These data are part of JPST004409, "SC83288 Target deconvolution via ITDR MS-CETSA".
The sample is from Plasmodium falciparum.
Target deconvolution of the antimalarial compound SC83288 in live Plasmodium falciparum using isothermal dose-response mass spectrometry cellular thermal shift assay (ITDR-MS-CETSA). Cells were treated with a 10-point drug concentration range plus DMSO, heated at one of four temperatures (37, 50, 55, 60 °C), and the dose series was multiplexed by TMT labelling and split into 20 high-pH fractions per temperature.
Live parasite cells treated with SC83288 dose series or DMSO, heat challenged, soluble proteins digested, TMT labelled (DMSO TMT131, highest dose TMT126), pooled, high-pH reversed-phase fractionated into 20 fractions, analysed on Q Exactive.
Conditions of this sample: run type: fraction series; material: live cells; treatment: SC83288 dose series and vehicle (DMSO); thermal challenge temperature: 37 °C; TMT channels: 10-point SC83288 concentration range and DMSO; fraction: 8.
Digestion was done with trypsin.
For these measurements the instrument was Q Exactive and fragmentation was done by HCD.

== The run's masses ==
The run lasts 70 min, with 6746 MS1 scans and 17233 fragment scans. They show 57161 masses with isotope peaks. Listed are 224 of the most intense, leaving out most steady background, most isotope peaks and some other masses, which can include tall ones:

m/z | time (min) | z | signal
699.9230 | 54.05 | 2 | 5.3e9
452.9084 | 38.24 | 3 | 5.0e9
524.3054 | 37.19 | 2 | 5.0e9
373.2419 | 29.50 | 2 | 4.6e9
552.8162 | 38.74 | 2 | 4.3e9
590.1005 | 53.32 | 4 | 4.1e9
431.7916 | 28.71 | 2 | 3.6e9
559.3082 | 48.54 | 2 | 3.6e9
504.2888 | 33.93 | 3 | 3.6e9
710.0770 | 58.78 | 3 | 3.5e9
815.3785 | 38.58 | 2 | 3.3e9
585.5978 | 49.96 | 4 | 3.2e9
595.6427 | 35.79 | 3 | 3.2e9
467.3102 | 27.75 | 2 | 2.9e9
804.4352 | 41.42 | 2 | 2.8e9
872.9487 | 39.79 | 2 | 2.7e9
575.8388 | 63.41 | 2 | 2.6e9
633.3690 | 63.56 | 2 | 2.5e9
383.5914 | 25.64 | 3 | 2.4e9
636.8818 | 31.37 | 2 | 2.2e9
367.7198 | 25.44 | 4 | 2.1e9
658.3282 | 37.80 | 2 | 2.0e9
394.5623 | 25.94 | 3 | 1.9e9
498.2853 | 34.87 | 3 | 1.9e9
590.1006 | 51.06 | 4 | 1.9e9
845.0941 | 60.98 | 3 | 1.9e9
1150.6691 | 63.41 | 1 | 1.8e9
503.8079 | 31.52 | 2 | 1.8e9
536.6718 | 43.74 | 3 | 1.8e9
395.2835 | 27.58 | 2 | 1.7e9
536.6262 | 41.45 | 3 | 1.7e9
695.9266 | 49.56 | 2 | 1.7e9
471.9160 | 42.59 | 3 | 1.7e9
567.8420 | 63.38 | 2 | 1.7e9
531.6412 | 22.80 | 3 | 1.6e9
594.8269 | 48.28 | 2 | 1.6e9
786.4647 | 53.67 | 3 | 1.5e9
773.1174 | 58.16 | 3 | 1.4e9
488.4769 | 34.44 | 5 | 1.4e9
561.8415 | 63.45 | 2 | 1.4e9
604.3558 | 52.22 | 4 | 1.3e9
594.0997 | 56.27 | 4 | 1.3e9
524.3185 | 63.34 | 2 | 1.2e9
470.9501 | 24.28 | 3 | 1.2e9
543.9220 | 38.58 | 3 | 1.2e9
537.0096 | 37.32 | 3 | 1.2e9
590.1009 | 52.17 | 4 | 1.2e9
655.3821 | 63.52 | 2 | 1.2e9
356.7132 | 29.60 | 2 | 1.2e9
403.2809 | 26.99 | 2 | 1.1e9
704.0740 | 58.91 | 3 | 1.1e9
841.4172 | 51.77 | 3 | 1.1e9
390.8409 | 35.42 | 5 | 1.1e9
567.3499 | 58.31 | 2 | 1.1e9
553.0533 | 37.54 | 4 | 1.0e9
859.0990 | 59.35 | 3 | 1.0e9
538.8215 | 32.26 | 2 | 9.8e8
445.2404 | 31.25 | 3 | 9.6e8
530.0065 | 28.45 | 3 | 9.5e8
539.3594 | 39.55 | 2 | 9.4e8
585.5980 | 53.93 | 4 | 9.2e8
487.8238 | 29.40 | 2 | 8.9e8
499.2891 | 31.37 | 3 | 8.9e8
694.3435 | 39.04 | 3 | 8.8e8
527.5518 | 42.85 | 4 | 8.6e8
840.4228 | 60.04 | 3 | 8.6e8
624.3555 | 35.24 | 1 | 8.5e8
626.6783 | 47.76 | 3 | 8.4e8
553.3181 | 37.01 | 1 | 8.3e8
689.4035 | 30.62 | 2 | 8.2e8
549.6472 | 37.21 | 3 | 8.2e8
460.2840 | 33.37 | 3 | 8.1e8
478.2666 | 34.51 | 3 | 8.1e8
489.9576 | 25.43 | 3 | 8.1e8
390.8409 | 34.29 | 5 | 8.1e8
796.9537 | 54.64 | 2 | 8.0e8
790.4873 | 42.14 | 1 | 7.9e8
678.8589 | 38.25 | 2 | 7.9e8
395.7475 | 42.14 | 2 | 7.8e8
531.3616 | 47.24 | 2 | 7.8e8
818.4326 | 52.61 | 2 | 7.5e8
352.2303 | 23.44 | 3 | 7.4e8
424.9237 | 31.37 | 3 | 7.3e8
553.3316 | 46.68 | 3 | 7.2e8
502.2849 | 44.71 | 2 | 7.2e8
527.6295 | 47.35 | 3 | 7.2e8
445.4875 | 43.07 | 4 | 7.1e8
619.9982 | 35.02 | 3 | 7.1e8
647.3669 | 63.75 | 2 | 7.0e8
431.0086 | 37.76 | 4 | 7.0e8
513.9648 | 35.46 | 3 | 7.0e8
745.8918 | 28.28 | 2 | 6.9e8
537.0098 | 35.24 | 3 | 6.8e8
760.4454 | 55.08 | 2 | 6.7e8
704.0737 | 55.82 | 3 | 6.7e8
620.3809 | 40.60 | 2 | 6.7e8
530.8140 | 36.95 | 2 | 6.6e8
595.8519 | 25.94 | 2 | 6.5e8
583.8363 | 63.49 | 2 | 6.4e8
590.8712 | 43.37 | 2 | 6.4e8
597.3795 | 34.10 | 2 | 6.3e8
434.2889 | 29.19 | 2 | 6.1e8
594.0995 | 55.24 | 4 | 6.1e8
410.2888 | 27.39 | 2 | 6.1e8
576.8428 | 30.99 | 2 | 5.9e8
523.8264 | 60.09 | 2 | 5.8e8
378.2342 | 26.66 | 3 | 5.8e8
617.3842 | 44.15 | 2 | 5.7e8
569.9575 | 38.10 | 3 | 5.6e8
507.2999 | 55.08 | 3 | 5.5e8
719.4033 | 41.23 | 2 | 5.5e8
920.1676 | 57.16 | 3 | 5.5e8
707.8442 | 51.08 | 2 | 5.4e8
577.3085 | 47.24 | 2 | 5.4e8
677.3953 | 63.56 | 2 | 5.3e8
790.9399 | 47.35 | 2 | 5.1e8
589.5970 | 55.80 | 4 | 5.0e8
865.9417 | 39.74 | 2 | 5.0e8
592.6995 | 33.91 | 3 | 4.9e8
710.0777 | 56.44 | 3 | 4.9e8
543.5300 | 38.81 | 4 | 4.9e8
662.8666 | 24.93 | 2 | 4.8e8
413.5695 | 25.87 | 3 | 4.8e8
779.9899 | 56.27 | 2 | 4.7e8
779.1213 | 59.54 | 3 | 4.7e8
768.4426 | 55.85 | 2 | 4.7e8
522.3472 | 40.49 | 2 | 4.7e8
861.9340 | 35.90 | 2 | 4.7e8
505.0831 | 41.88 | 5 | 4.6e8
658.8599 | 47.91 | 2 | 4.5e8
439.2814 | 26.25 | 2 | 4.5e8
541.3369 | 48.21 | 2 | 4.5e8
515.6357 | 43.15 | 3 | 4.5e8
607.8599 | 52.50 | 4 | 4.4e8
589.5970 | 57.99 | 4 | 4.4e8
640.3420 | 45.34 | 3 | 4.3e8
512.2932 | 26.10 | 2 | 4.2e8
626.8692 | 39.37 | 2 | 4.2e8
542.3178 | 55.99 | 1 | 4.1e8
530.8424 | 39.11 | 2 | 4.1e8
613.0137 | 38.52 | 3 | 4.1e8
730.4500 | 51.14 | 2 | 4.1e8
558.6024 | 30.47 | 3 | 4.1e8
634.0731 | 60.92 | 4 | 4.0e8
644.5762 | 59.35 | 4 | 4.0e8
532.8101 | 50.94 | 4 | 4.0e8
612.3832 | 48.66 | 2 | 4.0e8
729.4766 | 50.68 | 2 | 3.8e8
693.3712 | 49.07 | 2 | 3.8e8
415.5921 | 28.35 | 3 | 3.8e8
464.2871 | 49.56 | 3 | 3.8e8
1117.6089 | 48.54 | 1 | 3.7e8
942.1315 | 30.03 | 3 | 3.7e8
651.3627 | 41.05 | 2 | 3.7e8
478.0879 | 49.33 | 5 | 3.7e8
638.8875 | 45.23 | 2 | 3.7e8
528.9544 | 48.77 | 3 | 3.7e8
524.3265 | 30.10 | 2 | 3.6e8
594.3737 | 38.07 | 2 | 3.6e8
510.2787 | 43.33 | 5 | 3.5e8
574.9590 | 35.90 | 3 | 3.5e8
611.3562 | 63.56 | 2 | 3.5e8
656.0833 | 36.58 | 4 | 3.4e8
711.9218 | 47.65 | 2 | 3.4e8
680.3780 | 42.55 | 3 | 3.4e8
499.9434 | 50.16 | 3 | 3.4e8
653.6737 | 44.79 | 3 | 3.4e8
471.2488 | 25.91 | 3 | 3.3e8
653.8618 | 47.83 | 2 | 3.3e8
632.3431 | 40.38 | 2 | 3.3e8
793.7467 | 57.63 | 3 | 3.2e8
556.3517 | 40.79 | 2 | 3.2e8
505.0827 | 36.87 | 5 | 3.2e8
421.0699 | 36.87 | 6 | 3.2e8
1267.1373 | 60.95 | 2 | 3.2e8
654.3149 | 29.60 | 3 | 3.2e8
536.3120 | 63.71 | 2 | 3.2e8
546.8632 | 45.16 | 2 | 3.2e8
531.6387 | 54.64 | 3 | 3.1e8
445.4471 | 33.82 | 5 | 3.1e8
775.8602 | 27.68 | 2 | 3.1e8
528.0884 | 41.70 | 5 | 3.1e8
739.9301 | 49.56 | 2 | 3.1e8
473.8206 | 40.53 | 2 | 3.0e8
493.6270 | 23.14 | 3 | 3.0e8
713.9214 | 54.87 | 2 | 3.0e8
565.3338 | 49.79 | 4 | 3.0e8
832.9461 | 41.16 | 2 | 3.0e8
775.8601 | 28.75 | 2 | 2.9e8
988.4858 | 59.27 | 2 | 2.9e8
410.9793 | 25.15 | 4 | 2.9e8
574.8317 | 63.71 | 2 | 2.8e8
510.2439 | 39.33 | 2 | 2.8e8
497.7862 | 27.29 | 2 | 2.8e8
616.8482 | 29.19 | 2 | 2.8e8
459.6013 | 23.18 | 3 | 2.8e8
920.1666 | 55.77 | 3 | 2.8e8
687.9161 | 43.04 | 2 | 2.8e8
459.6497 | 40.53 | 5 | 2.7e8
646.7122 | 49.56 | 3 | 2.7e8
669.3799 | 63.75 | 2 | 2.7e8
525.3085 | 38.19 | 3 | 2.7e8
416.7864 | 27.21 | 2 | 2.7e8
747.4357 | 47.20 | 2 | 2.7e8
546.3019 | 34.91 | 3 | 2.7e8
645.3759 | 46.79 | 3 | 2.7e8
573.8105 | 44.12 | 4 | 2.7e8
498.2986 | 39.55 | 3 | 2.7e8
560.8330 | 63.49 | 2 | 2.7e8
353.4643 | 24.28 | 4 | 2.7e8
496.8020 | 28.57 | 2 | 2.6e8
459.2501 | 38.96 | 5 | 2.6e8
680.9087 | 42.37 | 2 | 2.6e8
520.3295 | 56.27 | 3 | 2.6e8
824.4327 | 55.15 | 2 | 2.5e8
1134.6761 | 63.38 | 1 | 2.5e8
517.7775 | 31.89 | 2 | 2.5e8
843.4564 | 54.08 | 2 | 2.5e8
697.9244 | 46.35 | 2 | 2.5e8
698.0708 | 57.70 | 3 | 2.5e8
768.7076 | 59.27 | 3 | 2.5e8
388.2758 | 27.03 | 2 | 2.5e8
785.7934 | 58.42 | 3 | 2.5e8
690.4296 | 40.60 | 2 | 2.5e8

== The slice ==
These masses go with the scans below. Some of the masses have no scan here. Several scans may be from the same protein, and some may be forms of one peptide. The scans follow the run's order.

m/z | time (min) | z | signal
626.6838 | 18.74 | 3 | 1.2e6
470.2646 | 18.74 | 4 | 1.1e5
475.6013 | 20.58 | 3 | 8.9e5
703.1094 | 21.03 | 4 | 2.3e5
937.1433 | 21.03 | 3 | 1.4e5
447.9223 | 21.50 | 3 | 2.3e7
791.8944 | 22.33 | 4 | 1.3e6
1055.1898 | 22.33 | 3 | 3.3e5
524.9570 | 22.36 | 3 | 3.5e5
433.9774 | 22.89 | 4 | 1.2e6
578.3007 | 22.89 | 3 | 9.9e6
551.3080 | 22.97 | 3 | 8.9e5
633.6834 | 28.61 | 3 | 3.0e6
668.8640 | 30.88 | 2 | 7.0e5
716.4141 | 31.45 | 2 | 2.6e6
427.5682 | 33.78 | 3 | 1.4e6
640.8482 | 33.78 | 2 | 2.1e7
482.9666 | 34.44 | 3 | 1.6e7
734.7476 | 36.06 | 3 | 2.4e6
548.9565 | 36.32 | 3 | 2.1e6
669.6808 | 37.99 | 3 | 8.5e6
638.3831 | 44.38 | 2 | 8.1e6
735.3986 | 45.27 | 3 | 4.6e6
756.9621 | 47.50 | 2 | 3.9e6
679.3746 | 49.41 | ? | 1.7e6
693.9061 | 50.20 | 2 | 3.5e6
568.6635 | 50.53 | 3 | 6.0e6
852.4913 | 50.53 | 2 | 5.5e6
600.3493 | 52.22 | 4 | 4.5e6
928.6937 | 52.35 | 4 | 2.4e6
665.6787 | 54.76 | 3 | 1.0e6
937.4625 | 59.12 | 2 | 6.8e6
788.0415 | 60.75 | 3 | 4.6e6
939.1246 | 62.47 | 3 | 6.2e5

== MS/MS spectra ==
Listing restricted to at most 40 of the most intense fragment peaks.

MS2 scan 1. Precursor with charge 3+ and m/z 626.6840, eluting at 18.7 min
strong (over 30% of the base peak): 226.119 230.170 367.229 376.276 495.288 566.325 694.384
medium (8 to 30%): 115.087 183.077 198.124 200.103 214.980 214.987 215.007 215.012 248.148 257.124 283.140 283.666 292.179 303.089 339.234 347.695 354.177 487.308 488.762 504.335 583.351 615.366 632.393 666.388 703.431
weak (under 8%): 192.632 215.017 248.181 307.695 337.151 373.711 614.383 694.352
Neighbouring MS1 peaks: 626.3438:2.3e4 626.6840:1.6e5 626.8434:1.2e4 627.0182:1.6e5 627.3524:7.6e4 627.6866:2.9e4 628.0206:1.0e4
Candidates, best first: {"(tmt)-HQAQPQGAQAQQK(tmt)": 0.99}
Source protein: Polyadenylate-binding protein (A1EAA0)
Interpreted peaks: y1 (376.276); y2 (504.335); y3 (632.393); y4 (703.431); b1 (367.229); b2 (495.288); b2^2 (248.148); b3 (566.325); b3^2 (283.666); b4 (694.384); b4^2 (347.695); b7^2 (488.762); y2-NH3 (487.308); y3-H2O (614.383); y3-NH3 (615.366); a1 (339.234); a4 (666.388); int(QP-CO) (198.124); int(QA) (200.103); int(QP) (226.119); int(QQ) (257.124); int(PQG) (283.140); int(QPQ) (354.177); intact tag (230.170)

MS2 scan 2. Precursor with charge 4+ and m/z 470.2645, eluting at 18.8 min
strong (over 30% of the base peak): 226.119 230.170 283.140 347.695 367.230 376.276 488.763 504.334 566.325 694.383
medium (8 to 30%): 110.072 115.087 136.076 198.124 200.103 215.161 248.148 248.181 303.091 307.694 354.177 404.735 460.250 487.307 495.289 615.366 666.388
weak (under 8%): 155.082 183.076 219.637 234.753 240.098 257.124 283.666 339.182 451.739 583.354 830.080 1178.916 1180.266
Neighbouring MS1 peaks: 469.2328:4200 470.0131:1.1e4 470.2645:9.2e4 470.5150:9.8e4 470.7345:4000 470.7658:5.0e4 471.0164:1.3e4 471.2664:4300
The same neutral mass as scan 1, at another charge and at about the same time. Shared peaks include scan 1's b2^2, b3, b3^2, b4, b4^2, b7^2, y1 and y2.
Candidates, best first: {"(tmt)-HQAQPQGAQAQQK(tmt)": 0.99}
Source protein: Polyadenylate-binding protein (A1EAA0)
Interpreted peaks: y1 (376.276); y2 (504.334); b1 (367.230); b2 (495.289); b2^2 (248.148); b3 (566.325); b3^2 (283.666); b4 (694.383); b4^2 (347.695); b6^2 (460.250); b7^2 (488.763); y2-NH3 (487.307); y3-NH3 (615.366); b4-NH3^2 (339.182); b6-NH3^2 (451.739); a4 (666.388); int(QP-CO) (198.124); int(QA) (200.103); int(QP) (226.119); int(QQ) (257.124); int(PQG) (283.140); int(QPQ) (354.177); imm(H) (110.072); intact tag (230.170)

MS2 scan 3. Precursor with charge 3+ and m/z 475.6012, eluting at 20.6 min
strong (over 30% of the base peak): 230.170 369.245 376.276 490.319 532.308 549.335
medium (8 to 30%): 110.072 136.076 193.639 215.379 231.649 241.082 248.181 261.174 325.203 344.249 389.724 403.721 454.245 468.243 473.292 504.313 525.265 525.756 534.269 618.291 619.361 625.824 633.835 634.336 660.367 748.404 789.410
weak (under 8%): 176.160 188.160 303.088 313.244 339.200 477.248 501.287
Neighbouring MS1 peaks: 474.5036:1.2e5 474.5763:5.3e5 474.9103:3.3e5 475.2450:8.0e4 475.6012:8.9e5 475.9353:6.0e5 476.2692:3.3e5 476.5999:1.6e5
Candidates, best first: {"(tmt)-RYQEENK(tmt)": 0.99}
Source protein: AAA family ATPase, putative (PF3D7_1412700, Q8ILW7)
Interpreted peaks: y1 (376.276); y2 (490.319); y3 (619.361); y4 (748.404); b1^2 (193.639); b2 (549.335); b3^2 (339.200); b4^2 (403.721); b5^2 (468.243); b6^2 (525.265); y2-NH3 (473.292); b2-NH3 (532.308); b3-NH3 (660.367); b4-NH3 (789.410); imm(Y) (136.076); intact tag (230.170)

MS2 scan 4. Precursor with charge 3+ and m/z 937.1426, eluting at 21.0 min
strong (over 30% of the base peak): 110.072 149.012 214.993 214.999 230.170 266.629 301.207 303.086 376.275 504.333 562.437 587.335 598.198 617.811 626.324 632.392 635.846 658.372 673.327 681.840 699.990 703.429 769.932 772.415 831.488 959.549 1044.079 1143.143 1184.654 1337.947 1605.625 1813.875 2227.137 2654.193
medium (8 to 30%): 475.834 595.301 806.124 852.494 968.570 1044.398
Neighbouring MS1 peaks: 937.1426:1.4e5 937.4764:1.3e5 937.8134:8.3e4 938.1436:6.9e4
Compared with scan 1, this peptide measures about 931.38 Da heavier. Shared peaks include that scan's y1, y2, y3 and y4.
Candidates, best first: {"(tmt)-AASQANQM(ox)NHQAQPQGAQAQQK(tmt)": 0.99}
Source protein: Polyadenylate-binding protein (A1EAA0)
Interpreted peaks: y1 (376.275); y2 (504.333); y3 (632.392); y4 (703.429); y5 (831.488); y7 (959.549); y9 (1184.654); b1 (301.207); b4 (587.335); b5 (658.372); b6 (772.415); imm(H) (110.072); intact tag (230.170)

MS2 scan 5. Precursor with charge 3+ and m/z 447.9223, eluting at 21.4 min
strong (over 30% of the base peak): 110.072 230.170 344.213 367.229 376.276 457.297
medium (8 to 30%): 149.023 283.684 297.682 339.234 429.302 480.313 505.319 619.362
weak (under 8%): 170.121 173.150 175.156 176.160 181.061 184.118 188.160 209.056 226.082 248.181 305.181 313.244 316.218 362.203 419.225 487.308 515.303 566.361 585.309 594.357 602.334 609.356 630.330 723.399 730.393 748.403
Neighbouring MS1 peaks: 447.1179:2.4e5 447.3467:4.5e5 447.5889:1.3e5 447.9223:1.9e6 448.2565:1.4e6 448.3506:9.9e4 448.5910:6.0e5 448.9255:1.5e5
Candidates, best first: {"(tmt)-HLENNEK(tmt)": 0.50, "(tmt)-HIENNEK(tmt)": 0.50}
Source protein: Plastid histone-like protein HU (hu, C1KUR4)
Interpreted peaks for the leading candidate: y1 (376.276); y2 (505.319); y3 (619.362); b1 (367.229); b1^2 (184.118); b2 (480.313); b3 (609.356); b3^2 (305.181); b4 (723.399); b4^2 (362.203); b5^2 (419.225); y2-H2O (487.308); y3-NH3 (602.334); a1 (339.234); imm(H) (110.072); intact tag (230.170)

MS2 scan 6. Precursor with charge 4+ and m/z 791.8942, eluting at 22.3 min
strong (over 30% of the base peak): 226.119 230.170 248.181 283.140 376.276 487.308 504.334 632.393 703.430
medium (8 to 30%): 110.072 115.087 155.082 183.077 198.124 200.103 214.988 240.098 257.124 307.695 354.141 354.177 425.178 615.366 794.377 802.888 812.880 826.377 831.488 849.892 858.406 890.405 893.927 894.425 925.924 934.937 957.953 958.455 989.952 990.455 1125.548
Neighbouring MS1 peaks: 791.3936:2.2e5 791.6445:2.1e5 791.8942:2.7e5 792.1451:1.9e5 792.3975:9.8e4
Candidates, best first: {"(tmt)-QQNAASQANQMN(deam)HQAQPQGAQAQQK(tmt)": 0.10, "(tmt)-QQNAASQAN(deam)QMNHQAQPQGAQAQQK(tmt)": 0.10, "(tmt)-QQN(deam)AASQANQMNHQAQPQGAQAQQK(tmt)": 0.10, "(tmt)-QQNAASQANQMNHQAQPQ(deam)GAQAQQK(tmt)": 0.05}
Source protein: Polyadenylate-binding protein (A1EAA0), if the peptide is right
Interpreted peaks for the leading candidate: y1 (376.276); y2 (504.334); y3 (632.393); y4 (703.430); y5 (831.488); y2-NH3 (487.308); y3-NH3 (615.366); b9-NH3 (1125.548); int(NAA) (257.124); int(PQG) (283.140); int(QPQ) (354.177); imm(H) (110.072); intact tag (230.170)

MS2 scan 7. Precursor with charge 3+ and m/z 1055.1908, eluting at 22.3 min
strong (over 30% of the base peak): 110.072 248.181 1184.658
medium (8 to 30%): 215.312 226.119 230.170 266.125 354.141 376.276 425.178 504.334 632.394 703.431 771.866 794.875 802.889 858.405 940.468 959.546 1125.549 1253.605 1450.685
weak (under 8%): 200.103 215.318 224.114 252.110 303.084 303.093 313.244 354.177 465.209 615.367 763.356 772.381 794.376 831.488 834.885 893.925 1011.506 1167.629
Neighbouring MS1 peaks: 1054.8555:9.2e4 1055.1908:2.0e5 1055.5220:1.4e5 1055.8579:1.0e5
Against scan 1, the neutral mass is about 1285.52 Da heavier. Shared peaks include that scan's y1, y2, y3 and y4.
Candidates, best first: {"(tmt)-QQNAASQANQMNHQAQPQGAQAQQK(tmt)": 0.90}
Source protein: Polyadenylate-binding protein (A1EAA0)
Interpreted peaks: y1 (376.276); y2 (504.334); y3 (632.394); y4 (703.431); y5 (831.488); y7 (959.546); y9 (1184.658); y16^2 (1011.506); y3-NH3 (615.367); y9-NH3 (1167.629); b7-NH3 (940.468); b9-NH3 (1125.549); b10-NH3 (1253.605); int(QPQ) (354.177); imm(H) (110.072); intact tag (230.170)

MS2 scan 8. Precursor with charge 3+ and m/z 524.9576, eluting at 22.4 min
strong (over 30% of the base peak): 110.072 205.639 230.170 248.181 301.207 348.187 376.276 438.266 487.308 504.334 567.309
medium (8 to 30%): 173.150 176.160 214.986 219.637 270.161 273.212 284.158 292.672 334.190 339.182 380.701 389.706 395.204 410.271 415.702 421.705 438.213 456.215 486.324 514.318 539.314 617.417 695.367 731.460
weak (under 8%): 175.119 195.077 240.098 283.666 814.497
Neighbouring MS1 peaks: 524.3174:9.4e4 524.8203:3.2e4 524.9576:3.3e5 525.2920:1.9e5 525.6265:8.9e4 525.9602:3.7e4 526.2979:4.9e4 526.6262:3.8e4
Candidates, best first: {"(tmt)-AHEQM(ox)NIQK(tmt)": 0.99}
Source protein: Aspartic acid-rich protein (ARP, Q8I9F4)
Interpreted peaks: y1 (376.276); y2 (504.334); y3 (617.417); y4 (731.460); b1 (301.207); b2 (438.266); b2^2 (219.637); b3 (567.309); b3^2 (284.158); b4 (695.367); b4^2 (348.187); b5^2 (421.705); y2-H2O (486.324); y2-NH3 (487.308); y5-CH4SO (814.497); b4-H2O^2 (339.182); a1 (273.212); a2 (410.271); a3 (539.314); imm(H) (110.072); intact tag (230.170)

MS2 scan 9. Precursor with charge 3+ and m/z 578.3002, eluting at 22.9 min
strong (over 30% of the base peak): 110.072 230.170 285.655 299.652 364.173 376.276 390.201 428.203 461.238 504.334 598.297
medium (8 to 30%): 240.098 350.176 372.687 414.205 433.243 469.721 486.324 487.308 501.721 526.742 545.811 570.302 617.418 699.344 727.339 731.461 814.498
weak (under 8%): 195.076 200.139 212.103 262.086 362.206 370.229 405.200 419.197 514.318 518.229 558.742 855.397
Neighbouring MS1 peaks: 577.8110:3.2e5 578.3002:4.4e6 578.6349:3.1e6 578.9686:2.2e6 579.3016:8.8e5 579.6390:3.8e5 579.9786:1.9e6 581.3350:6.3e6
Relative to scan 8, this peptide measures about 160.03 Da heavier. Recurring here: that scan's y1, y2, y3 and y4. Moved by the same mass, divided by the ion's charge: that scan's b1 to 461.238 (b2 here), b2 to 598.297 (b3 here), b2^2 to 299.652 (b3^2 here), b3 to 727.339 (b4 here), b3^2 to 364.173 (b4^2 here).
Candidates, best first: {"(tmt)-C(cam)AHEQM(ox)NIQK(tmt)": 0.99}
Source protein: Aspartic acid-rich protein (ARP, Q8I9F4)
Interpreted peaks: y1 (376.276); y2 (504.334); y3 (617.418); y4 (731.461); b1 (390.201); b2 (461.238); b3 (598.297); b3^2 (299.652); b4 (727.339); b4^2 (364.173); b5 (855.397); b5^2 (428.203); b6^2 (501.721); b7^2 (558.742); y2-H2O (486.324); y2-NH3 (487.308); y5-CH4SO (814.498); b5-H2O^2 (419.197); a1 (362.206); a2 (433.243); a3 (570.302); a4 (699.344); int(M(ox)N) (262.086); imm(H) (110.072); intact tag (230.170)

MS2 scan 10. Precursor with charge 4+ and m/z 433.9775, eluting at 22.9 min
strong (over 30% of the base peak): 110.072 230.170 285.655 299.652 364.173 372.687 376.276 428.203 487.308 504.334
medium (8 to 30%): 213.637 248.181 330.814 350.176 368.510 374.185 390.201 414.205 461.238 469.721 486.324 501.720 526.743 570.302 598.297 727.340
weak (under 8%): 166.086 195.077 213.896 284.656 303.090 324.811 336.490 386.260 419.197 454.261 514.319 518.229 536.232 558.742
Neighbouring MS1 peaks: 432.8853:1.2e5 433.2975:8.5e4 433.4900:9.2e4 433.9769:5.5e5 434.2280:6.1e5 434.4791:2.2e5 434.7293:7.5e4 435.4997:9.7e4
Same neutral mass as scan 9, at another charge and at about the same time. The peaks in common include that scan's b3^2, b4, b4^2, b5^2, b6^2, b7^2, y1 and y2.
Candidates, best first: {"(tmt)-C(cam)AHEQM(ox)NIQK(tmt)": 0.99}
Source protein: Aspartic acid-rich protein (ARP, Q8I9F4)
Interpreted peaks: y1 (376.276); y2 (504.334); y7^4 (284.656); b1 (390.201); b2 (461.238); b3 (598.297); b3^2 (299.652); b4 (727.340); b4^2 (364.173); b5^2 (428.203); b6^2 (501.720); b7^2 (558.742); y2-H2O (486.324); y2-NH3 (487.308); b5-H2O^2 (419.197); a3 (570.302); imm(H) (110.072); intact tag (230.170)

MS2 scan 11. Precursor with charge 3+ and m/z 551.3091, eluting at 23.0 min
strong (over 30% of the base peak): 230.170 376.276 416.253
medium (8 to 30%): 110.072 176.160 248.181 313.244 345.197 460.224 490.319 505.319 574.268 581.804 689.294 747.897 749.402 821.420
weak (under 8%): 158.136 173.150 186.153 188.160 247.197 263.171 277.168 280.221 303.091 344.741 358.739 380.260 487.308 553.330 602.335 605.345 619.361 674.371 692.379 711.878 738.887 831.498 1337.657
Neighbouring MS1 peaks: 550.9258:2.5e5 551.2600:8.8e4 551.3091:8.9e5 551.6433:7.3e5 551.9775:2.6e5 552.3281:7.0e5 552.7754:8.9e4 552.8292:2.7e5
Candidates, best first: {"(tmt)-K(tmt)EDESN(deam)NK(tmt)": 0.99}
Source protein: ADP-ribosylation factor GTPase-activating protein (PF3D7_1244600, Q8I4Y5)
Interpreted peaks: y1 (376.276); y2 (490.319); y3 (605.345); y4 (692.379); y5 (821.420); b2^2 (358.739); b3 (831.498); b3^2 (416.253); b6^2 (581.804); y4-H2O (674.371); intact tag (230.170)

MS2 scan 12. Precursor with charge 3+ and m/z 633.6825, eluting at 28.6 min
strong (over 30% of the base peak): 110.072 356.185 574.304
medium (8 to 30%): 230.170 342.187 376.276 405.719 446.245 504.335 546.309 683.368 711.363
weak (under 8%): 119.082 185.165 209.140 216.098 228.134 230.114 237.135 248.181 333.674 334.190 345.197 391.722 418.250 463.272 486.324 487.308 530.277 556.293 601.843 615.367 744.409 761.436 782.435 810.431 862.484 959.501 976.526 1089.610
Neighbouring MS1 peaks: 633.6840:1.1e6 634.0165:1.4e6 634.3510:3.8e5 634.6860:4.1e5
Candidates, best first: {"(tmt)-DTQHVLNTQEQK(tmt)": 0.99}
Source protein: RNA-binding protein, putative (PF3D7_0723900, Q8IBL4)
Interpreted peaks: y1 (376.276); y2 (504.335); y4 (761.436); y5 (862.484); y6 (976.526); y7 (1089.610); b1 (345.197); b2 (446.245); b3 (574.304); b4 (711.363); b4^2 (356.185); b5 (810.431); b5^2 (405.719); y2-H2O (486.324); y2-NH3 (487.308); y3-H2O (615.367); y4-NH3 (744.409); y6-NH3 (959.501); b3-H2O (556.293); a2 (418.250); a3 (546.309); a4 (683.368); a5 (782.435); int(HV-CO) (209.140); int(NT) (216.098); int(LN) (228.134); int(TQ) (230.114); int(HV) (237.135); imm(H) (110.072); intact tag (230.170)

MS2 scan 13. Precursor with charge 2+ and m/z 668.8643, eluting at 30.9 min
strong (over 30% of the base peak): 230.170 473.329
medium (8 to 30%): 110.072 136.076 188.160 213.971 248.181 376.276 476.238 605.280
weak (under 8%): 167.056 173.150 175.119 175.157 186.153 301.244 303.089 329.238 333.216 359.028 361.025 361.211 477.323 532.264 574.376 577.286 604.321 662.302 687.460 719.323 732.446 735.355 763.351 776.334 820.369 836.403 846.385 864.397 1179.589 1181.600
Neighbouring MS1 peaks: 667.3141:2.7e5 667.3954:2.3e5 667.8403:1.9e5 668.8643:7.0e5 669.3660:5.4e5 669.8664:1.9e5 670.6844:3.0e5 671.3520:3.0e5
Candidates, best first: {"(tmt)-MDEGTTPK(tmt)": 0.98}
Source protein: DNA helicase, putative (PF3D7_0818700, C0H4V8)
Interpreted peaks: y1 (376.276); y2 (473.329); y3 (574.376); y5 (732.446); b1 (361.211); b2 (476.238); b3 (605.280); b4 (662.302); b5 (763.351); b6 (864.397); b6-H2O (846.385); a1 (333.216); a3 (577.286); a5 (735.355); a6 (836.403); intact tag (230.170)

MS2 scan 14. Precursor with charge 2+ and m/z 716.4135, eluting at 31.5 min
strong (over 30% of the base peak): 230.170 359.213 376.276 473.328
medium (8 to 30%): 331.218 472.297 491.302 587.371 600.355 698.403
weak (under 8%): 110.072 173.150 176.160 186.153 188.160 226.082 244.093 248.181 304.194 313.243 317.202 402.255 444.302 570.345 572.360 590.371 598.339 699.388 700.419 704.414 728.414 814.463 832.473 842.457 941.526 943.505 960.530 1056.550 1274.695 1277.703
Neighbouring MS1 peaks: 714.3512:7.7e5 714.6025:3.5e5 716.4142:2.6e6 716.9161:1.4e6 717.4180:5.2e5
Candidates, best first: {"(tmt)-EIQQNVDK(tmt)": 0.99}
Source protein: DNA helicase, putative (PF3D7_0818700, C0H4V8)
Interpreted peaks: y1 (376.276); y2 (491.302); y3 (590.371); y4 (704.414); y5 (832.473); y6 (960.530); b1 (359.213); b2 (472.297); b3 (600.355); b4 (728.414); b5 (842.457); b6 (941.526); b7 (1056.550); y5-H2O (814.463); y6-NH3 (943.505); a1 (331.218); a2 (444.302); a3 (572.360); a4 (700.419); intact tag (230.170)

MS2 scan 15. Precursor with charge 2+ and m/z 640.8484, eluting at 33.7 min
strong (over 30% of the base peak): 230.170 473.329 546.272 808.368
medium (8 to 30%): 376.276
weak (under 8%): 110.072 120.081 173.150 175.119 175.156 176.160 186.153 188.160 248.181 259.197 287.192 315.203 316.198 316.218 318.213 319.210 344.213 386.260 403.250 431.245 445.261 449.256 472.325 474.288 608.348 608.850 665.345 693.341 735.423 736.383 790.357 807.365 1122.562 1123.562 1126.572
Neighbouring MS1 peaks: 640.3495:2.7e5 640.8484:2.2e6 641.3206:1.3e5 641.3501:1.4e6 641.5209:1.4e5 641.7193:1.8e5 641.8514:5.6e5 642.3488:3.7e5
Candidates, best first: {"(tmt)-GGSDFDPK(tmt)": 0.99}
Source protein: Glutamate dehydrogenase (GluDH, O96940)
Interpreted peaks: y1 (376.276); y2 (473.329); y4 (735.423); b1 (287.192); b2 (344.213); b3 (431.245); b4 (546.272); b5 (693.341); b6 (808.368); b6-H2O (790.357); a1 (259.197); a2 (316.218); a3 (403.250); a5 (665.345); imm(F) (120.081); intact tag (230.170)

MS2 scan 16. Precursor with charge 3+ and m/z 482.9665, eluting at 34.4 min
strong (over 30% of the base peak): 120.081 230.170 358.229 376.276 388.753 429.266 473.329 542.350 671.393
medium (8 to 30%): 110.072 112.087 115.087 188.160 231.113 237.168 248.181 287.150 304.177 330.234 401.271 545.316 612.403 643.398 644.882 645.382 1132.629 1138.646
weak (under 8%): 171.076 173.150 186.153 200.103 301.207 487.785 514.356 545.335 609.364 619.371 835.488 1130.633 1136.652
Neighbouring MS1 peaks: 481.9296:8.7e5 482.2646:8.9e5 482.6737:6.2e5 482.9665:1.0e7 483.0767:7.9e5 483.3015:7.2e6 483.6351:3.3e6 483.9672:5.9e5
Candidates, best first: {"(tmt)-QAIEFRPK(tmt)": 0.99}
Source protein: SUMO-conjugating enzyme UBC9 (PF3D7_0915100, Q8I301)
Interpreted peaks: y1 (376.276); y2 (473.329); y2^2 (237.168); y4^2 (388.753); y7^2 (545.335); b1 (358.229); b2 (429.266); b3 (542.350); b4 (671.393); b6^2 (487.785); y3-NH3 (612.403); a1 (330.234); a2 (401.271); a3 (514.356); a4 (643.398); int(FR) (304.177); imm(R-NH3) (112.087); imm(F) (120.081); intact tag (230.170)

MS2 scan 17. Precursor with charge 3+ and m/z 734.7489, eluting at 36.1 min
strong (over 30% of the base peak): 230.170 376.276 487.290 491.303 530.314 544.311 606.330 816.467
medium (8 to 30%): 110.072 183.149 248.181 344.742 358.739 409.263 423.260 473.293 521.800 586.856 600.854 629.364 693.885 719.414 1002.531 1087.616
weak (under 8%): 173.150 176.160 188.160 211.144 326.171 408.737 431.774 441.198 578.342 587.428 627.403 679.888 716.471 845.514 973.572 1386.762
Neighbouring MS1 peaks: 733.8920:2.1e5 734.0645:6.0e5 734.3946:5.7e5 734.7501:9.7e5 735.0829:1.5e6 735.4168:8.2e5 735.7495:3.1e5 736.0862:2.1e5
Candidates, best first: {"(tmt)-K(tmt)EEQNIGEPLDDK(tmt)": 0.99}
Source protein: Uncharacterized protein (PF3D7_1356100, Q8IDE1)
Interpreted peaks: y1 (376.276); y2 (491.303); y3 (606.330); y4 (719.414); y5 (816.467); y5^2 (408.737); y7 (1002.531); b1 (587.428); b2 (716.471); b2^2 (358.739); b3 (845.514); b3^2 (423.260); b4 (973.572); b4^2 (487.290); b5 (1087.616); b5^2 (544.311); b6^2 (600.854); b7^2 (629.364); b8 (1386.762); b8^2 (693.885); y2-H2O (473.293); int(PL-CO) (183.149); int(PL) (211.144); int(PLD) (326.171); int(PLDD) (441.198); intact tag (230.170)

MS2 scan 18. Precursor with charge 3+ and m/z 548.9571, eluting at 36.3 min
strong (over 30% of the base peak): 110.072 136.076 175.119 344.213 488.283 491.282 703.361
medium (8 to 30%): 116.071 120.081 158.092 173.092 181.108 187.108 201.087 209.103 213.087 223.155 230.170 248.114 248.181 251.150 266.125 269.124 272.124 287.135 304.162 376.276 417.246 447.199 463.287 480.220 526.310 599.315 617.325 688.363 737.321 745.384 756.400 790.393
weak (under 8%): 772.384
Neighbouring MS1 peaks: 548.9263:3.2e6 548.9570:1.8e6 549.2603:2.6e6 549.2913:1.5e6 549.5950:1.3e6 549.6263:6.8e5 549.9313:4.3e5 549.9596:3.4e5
Candidates, best first: {"(tmt)-NFPDSVTETHLR": 0.95}
Source protein: Polyadenylate-binding protein (A1EAA0)
Interpreted peaks: y1 (175.119); y4 (526.310); y6 (756.400); b1 (344.213); b2 (491.282); b4 (703.361); b5 (790.393); y1-NH3 (158.092); b5-H2O (772.384); a2 (463.287); int(SV) (187.108); int(PD) (213.087); int(HL-CO) (223.155); int(HL) (251.150); imm(H) (110.072); imm(F) (120.081); intact tag (230.170)

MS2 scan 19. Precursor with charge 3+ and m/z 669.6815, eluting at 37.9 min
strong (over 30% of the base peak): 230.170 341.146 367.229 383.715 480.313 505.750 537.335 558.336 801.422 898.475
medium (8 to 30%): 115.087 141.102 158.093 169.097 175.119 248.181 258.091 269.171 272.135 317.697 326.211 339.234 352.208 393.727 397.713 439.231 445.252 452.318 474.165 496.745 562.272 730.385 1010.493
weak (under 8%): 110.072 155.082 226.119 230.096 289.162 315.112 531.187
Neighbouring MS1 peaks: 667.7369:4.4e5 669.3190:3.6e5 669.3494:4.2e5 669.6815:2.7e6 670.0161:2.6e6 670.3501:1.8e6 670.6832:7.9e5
Candidates, best first: {"(tmt)-HIGPC(cam)TDVPAGDIGVGGR": 0.99}
Source protein: Glutamate dehydrogenase (GluDH, O96940)
Interpreted peaks: y1 (175.119); y3 (289.162); y5 (445.252); y6 (558.336); y8 (730.385); y9 (801.422); y10 (898.475); b1 (367.229); b2 (480.313); b3 (537.335); b3^2 (269.171); b4^2 (317.697); b5^2 (397.713); b7 (1010.493); b7^2 (505.750); y1-NH3 (158.093); y3-NH3 (272.135); b6-H2O^2 (439.231); b7-H2O^2 (496.745); a1 (339.234); a2 (452.318); int(PA-CO) (141.102); int(GP) (155.082); int(PA) (169.097); int(PAG) (226.119); int(PC(cam)-CO) (230.096); int(PC(cam)) (258.091); int(GPC(cam)) (315.112); int(PAGD) (341.146); int(PC(cam)TD) (474.165); imm(H) (110.072); intact tag (230.170)

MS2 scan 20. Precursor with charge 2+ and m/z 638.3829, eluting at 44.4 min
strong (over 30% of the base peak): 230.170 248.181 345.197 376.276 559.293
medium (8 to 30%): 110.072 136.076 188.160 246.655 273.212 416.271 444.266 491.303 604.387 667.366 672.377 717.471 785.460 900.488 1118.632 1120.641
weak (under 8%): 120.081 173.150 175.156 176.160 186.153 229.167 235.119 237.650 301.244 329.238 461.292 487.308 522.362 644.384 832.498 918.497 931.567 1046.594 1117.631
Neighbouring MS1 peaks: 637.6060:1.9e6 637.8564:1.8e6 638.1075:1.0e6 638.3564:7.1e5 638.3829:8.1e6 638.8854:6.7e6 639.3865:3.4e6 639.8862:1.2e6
Candidates, best first: {"(tmt)-DVDIIDK(tmt)": 0.95}
Source protein: Adenylate kinase isoenzyme 6 homolog (PFA_0530c, Q8I236)
Interpreted peaks: y1 (376.276); y2 (491.303); y3 (604.387); y4 (717.471); y5 (832.498); y6 (931.567); b1 (345.197); b2 (444.266); b3 (559.293); b4 (672.377); b5 (785.460); b6 (900.488); a2 (416.271); a4 (644.384); intact tag (230.170)

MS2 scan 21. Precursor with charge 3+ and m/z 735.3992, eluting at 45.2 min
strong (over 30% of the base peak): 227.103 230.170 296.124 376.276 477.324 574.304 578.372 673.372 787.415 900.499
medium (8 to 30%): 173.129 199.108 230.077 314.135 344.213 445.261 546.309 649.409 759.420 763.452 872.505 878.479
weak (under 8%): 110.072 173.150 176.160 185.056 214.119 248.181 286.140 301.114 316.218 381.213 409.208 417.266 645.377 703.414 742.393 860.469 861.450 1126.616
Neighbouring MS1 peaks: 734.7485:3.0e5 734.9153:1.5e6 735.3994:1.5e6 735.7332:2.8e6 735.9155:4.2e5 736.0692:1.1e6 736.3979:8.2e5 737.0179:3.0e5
Candidates, best first: {"(tmt)-NTEVNLPESLN(deam)NATTK(tmt)": 0.95}
Source protein: Uncharacterized protein (PF3D7_0210900, O96191)
Interpreted peaks: y1 (376.276); y2 (477.324); y3 (578.372); y4 (649.409); y5 (763.452); y6 (878.479); b1 (344.213); b2 (445.261); b3 (574.304); b4 (673.372); b5 (787.415); b6 (900.499); y6-H2O (860.469); y6-NH3 (861.450); a1 (316.218); a2 (417.266); a3 (546.309); a4 (645.377); a5 (759.420); a6 (872.505); int(PE-CO) (199.108); int(VN) (214.119); int(PE) (227.103); int(N(deam)N) (230.077); int(PES-H2O) (296.124); int(N(deam)NA) (301.114); int(PES) (314.135); intact tag (230.170)

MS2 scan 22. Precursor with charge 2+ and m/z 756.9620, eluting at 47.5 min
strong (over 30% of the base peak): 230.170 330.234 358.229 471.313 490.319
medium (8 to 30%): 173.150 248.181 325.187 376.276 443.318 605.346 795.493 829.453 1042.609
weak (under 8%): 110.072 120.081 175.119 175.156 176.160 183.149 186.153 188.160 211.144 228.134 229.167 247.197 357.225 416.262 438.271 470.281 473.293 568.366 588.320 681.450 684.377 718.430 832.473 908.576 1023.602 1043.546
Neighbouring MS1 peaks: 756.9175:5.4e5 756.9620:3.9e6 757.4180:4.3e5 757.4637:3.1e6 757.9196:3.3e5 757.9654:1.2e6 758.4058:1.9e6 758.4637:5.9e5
Candidates, best first: {"(tmt)-QLPLNIN(deam)NK(tmt)": 0.99}
Source protein: Polyadenylate-binding protein (A1EAA0)
Interpreted peaks: y1 (376.276); y2 (490.319); y3 (605.346); y4 (718.430); y5 (832.473); y7 (1042.609); b1 (358.229); b2 (471.313); b3 (568.366); b4 (681.450); b5 (795.493); b6 (908.576); b7 (1023.602); y2-NH3 (473.293); y3-NH3 (588.320); a1 (330.234); a2 (443.318); int(LP-CO) (183.149); int(LP) (211.144); int(LN) (228.134); int(PLN) (325.187); int(LPLN) (438.271); intact tag (230.170)

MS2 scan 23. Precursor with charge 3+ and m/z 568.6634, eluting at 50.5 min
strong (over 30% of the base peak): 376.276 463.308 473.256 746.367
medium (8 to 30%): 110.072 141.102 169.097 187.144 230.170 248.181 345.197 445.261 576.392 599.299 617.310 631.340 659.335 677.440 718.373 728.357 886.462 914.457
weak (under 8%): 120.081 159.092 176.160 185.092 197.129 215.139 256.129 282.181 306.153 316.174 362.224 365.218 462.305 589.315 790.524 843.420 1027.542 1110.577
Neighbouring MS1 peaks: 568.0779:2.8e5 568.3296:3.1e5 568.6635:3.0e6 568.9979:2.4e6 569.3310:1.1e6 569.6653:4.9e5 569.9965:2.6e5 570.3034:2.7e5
Candidates, best first: {"(tmt)-DQWSPALTISK(tmt)": 0.99}
Source protein: Ubiquitin-conjugating enzyme E2 (PF3D7_1203900, Q8I607)
Interpreted peaks: y1 (376.276); y2 (463.308); y3 (576.392); y4 (677.440); y5 (790.524); b1 (345.197); b2 (473.256); b3 (659.335); b4 (746.367); b5 (843.420); b6 (914.457); b7 (1027.542); b4-H2O (728.357); b8-H2O (1110.577); a2 (445.261); a3 (631.340); a4 (718.373); a6 (886.462); int(PA-CO) (141.102); int(PA) (169.097); int(SP) (185.092); int(LT-CO) (187.144); int(LT-H2O) (197.129); int(LT) (215.139); int(SPA) (256.129); int(PAL) (282.181); imm(W) (159.092); intact tag (230.170)

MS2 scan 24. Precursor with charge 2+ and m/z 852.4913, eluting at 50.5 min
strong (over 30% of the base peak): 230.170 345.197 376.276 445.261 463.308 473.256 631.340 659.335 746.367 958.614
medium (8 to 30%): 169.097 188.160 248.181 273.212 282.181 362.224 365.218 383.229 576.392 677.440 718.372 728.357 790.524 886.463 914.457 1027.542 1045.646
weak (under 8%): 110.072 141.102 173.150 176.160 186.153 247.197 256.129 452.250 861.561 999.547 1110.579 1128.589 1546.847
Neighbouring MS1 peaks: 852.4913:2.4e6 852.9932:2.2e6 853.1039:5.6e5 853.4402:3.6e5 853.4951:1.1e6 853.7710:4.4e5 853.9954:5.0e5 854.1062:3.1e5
Same neutral mass as scan 23, in a different charge state and at about the same time. Recurring here: scan 23's b4, b6, b7, y1, y2, y3, y4 and y5.
Candidates, best first: {"(tmt)-DQWSPALTISK(tmt)": 0.99}
Source protein: Ubiquitin-conjugating enzyme E2 (PF3D7_1203900, Q8I607)
Interpreted peaks: y1 (376.276); y2 (463.308); y3 (576.392); y4 (677.440); y5 (790.524); y6 (861.561); y7 (958.614); y8 (1045.646); b1 (345.197); b2 (473.256); b3 (659.335); b4 (746.367); b6 (914.457); b7 (1027.542); b8 (1128.589); b4-H2O (728.357); b8-H2O (1110.579); a2 (445.261); a3 (631.340); a4 (718.372); a6 (886.463); a7 (999.547); int(PA-CO) (141.102); int(PA) (169.097); int(SPA) (256.129); int(PAL) (282.181); int(PALT) (383.229); intact tag (230.170)

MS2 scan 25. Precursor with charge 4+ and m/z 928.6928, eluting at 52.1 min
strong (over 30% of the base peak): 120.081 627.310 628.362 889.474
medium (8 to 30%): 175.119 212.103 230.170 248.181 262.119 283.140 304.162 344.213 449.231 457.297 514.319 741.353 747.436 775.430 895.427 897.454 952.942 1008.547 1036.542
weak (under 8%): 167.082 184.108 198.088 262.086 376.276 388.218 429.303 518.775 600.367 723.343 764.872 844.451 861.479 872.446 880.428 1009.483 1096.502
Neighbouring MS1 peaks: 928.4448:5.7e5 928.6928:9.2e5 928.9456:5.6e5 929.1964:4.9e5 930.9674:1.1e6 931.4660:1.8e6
Candidates, best first: {"(tmt)-NLGNFNFPNANM(ox)NLDFNTTNVTDNRPPEER as its M+1 isotope": 0.90}
Source protein: Ubiquitin domain-containing protein DSK2, putative (PF3D7_1113400, Q8IIM8)
Interpreted peaks: y1 (175.119); y2 (304.162); y5 (627.310); y7 (897.454); y7^2 (449.231); y13^2 (764.872); y15^2 (895.427); y16^2 (952.942); y17^2 (1009.483); b1 (344.213); b2 (457.297); b3 (514.319); b4 (628.362); b5 (775.430); b6 (889.474); b7 (1036.542); y7-NH3 (880.428); y9-NH3 (1096.502); b6-NH3 (872.446); a2 (429.303); a4 (600.367); a5 (747.436); a6 (861.479); a7 (1008.547); int(PN-CO) (184.108); int(PN) (212.103); int(NM(ox)) (262.086); int(NF) (262.119); int(PNA) (283.140); imm(F) (120.081); intact tag (230.170)

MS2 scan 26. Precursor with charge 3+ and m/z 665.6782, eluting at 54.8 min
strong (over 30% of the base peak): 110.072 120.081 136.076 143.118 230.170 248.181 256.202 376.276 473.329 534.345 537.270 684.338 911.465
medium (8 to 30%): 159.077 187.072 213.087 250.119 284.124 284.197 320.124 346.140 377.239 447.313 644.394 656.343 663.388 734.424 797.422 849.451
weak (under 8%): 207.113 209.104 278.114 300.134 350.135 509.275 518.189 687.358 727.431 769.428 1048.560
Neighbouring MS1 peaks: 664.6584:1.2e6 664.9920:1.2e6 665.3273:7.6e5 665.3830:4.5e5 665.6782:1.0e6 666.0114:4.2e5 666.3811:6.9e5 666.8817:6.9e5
Candidates, best first: {"(tmt)-FC(cam)FINYADAESAK(tmt) as its M+1 isotope": 0.99}
Source protein: Polyadenylate-binding protein (A1EAA0)
Interpreted peaks: y1 (376.276); y2 (447.313); y3 (534.345); y4 (663.388); y5 (734.424); y6 (849.451); b1 (377.239); b2 (537.270); b3 (684.338); b4 (797.422); b5 (911.465); a2 (509.275); a3 (656.343); a4 (769.428); int(SA) (159.077); int(AD) (187.072); int(NY-CO) (250.119); int(NY) (278.114); int(YAD) (350.135); imm(F) (120.081); imm(Y) (136.076); intact tag (230.170)

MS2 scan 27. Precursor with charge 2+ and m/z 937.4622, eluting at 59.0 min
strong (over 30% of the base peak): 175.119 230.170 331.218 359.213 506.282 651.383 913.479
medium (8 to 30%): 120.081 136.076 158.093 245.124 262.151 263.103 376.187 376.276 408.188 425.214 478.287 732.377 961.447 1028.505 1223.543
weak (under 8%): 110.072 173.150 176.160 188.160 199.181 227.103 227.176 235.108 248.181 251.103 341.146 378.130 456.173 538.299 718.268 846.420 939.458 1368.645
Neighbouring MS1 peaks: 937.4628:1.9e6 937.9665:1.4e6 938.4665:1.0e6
Candidates, best first: unassigned

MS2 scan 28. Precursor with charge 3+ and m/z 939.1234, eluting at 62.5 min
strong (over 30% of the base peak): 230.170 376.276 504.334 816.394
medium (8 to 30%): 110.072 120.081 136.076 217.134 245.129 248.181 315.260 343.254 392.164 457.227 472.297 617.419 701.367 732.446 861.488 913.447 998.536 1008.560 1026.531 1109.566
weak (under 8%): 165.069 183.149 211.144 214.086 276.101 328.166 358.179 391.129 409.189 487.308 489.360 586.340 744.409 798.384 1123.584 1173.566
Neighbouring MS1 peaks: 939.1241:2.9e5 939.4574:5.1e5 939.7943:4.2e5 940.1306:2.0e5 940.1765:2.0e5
Candidates, best first: {"(tmt)-IENDDPLM(ox)PFM(ox)QDFEDIQK(tmt)": 0.98}
Source protein: Aspartic acid-rich protein (ARP, Q8I9F4)
Interpreted peaks: y1 (376.276); y2 (504.334); y3 (617.419); y4 (732.446); y5 (861.488); y6 (1008.560); y7 (1123.584); b1 (343.254); b2 (472.297); b3 (586.340); b4 (701.367); b5 (816.394); b6 (913.447); b7 (1026.531); b8 (1173.566); y2-NH3 (487.308); b5-H2O (798.384); b8-CH4SO (1109.566); a1 (315.260); a7 (998.536); int(PL-CO) (183.149); int(PL) (211.144); int(PF-CO) (217.134); int(PF) (245.129); int(M(ox)Q) (276.101); int(PLM(ox)) (358.179); int(M(ox)QD) (391.129); int(M(ox)PF) (392.164); imm(F) (120.081); intact tag (230.170)

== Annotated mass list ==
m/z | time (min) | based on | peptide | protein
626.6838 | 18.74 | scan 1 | (tmt)-HQAQPQGAQAQQK(tmt) | Polyadenylate-binding protein (A1EAA0)
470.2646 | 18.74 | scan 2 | (tmt)-HQAQPQGAQAQQK(tmt) | Polyadenylate-binding protein (A1EAA0)
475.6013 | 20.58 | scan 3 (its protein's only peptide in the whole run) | (tmt)-RYQEENK(tmt) | AAA family ATPase, putative (Q8ILW7) (rests on one peptide)
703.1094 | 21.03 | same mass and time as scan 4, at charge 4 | (tmt)-AASQANQM(ox)NHQAQPQGAQAQQK(tmt) | Polyadenylate-binding protein (A1EAA0)
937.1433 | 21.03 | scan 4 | (tmt)-AASQANQM(ox)NHQAQPQGAQAQQK(tmt) | Polyadenylate-binding protein (A1EAA0)
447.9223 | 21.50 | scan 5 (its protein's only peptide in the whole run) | (tmt)-HLENNEK(tmt) (I or L uncertain) | Plastid histone-like protein HU (C1KUR4) (rests on one peptide)
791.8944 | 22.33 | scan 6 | (tmt)-QQNAASQANQMN(deam)HQAQPQGAQAQQK(tmt) (only a guess) | Polyadenylate-binding protein (A1EAA0), if the peptide is right
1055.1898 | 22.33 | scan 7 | (tmt)-QQNAASQANQMNHQAQPQGAQAQQK(tmt) | Polyadenylate-binding protein (A1EAA0)
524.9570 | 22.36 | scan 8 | (tmt)-AHEQM(ox)NIQK(tmt) | ARP
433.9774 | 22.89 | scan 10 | (tmt)-C(cam)AHEQM(ox)NIQK(tmt) | ARP
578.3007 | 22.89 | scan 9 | (tmt)-C(cam)AHEQM(ox)NIQK(tmt) | ARP
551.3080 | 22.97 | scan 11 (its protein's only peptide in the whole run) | (tmt)-K(tmt)EDESN(deam)NK(tmt) | ADP-ribosylation factor GTPase-activating protein (Q8I4Y5) (rests on one peptide)
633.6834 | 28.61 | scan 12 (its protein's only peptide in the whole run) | (tmt)-DTQHVLNTQEQK(tmt) | RNA-binding protein, putative (Q8IBL4) (rests on one peptide)
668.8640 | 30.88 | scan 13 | (tmt)-MDEGTTPK(tmt) | DNA helicase, putative (C0H4V8)
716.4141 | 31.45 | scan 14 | (tmt)-EIQQNVDK(tmt) | DNA helicase, putative (C0H4V8)
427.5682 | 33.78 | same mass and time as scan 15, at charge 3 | (tmt)-GGSDFDPK(tmt) | GluDH
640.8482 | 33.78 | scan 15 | (tmt)-GGSDFDPK(tmt) | GluDH
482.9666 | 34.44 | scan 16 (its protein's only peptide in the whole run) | (tmt)-QAIEFRPK(tmt) | SUMO-conjugating enzyme UBC9 (Q8I301) (rests on one peptide)
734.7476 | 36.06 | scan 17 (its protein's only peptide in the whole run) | (tmt)-K(tmt)EEQNIGEPLDDK(tmt) | Uncharacterized protein (Q8IDE1) (rests on one peptide)
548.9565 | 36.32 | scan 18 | (tmt)-NFPDSVTETHLR | Polyadenylate-binding protein (A1EAA0)
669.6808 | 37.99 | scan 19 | (tmt)-HIGPC(cam)TDVPAGDIGVGGR | GluDH
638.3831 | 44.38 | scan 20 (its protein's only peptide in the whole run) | (tmt)-DVDIIDK(tmt) | PFA_0530c (rests on one peptide)
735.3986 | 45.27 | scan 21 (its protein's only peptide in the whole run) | (tmt)-NTEVNLPESLN(deam)NATTK(tmt) | Uncharacterized protein (O96191) (rests on one peptide)
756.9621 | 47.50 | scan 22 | (tmt)-QLPLNIN(deam)NK(tmt) | Polyadenylate-binding protein (A1EAA0)
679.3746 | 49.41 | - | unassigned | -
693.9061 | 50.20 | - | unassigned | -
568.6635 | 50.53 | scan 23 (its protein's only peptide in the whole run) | (tmt)-DQWSPALTISK(tmt) | Ubiquitin-conjugating enzyme E2 (Q8I607) (rests on one peptide)
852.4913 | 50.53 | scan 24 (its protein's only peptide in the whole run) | (tmt)-DQWSPALTISK(tmt) | Ubiquitin-conjugating enzyme E2 (Q8I607) (rests on one peptide)
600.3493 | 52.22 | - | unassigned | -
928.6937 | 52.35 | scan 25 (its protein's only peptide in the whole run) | (tmt)-NLGNFNFPNANM(ox)NLDFNTTNVTDNRPPEER as its M+1 isotope | Ubiquitin domain-containing protein DSK2, putative (Q8IIM8) (rests on one peptide)
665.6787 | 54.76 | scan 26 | (tmt)-FC(cam)FINYADAESAK(tmt) as its M+1 isotope | Polyadenylate-binding protein (A1EAA0)
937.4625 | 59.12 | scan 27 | unassigned | -
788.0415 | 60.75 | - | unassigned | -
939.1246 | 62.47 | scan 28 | (tmt)-IENDDPLM(ox)PFM(ox)QDFEDIQK(tmt) | ARP

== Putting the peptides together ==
- Scans 1, 2, 4, 7, 18, 22 and 26: 6 peptides of Polyadenylate-binding protein (A1EAA0). These scans cover residues 199-210, 233-245 and 718-751 of its 875 residues. Scan 6 may belong here too.
- Scans 8, 9, 10 and 28: 3 peptides of Aspartic acid-rich protein (ARP, Q8I9F4). These scans cover residues 20-38 and 47-56 of its 269 residues.
- Scans 13 and 14: 2 peptides of DNA helicase, putative (PF3D7_0818700, C0H4V8). These scans cover residues 456-463 and 697-704 of its 1223 residues.
- Scans 15 and 19: 2 peptides of Glutamate dehydrogenase (GluDH, O96940). These scans cover residues 149-156 and 177-194 of its 470 residues.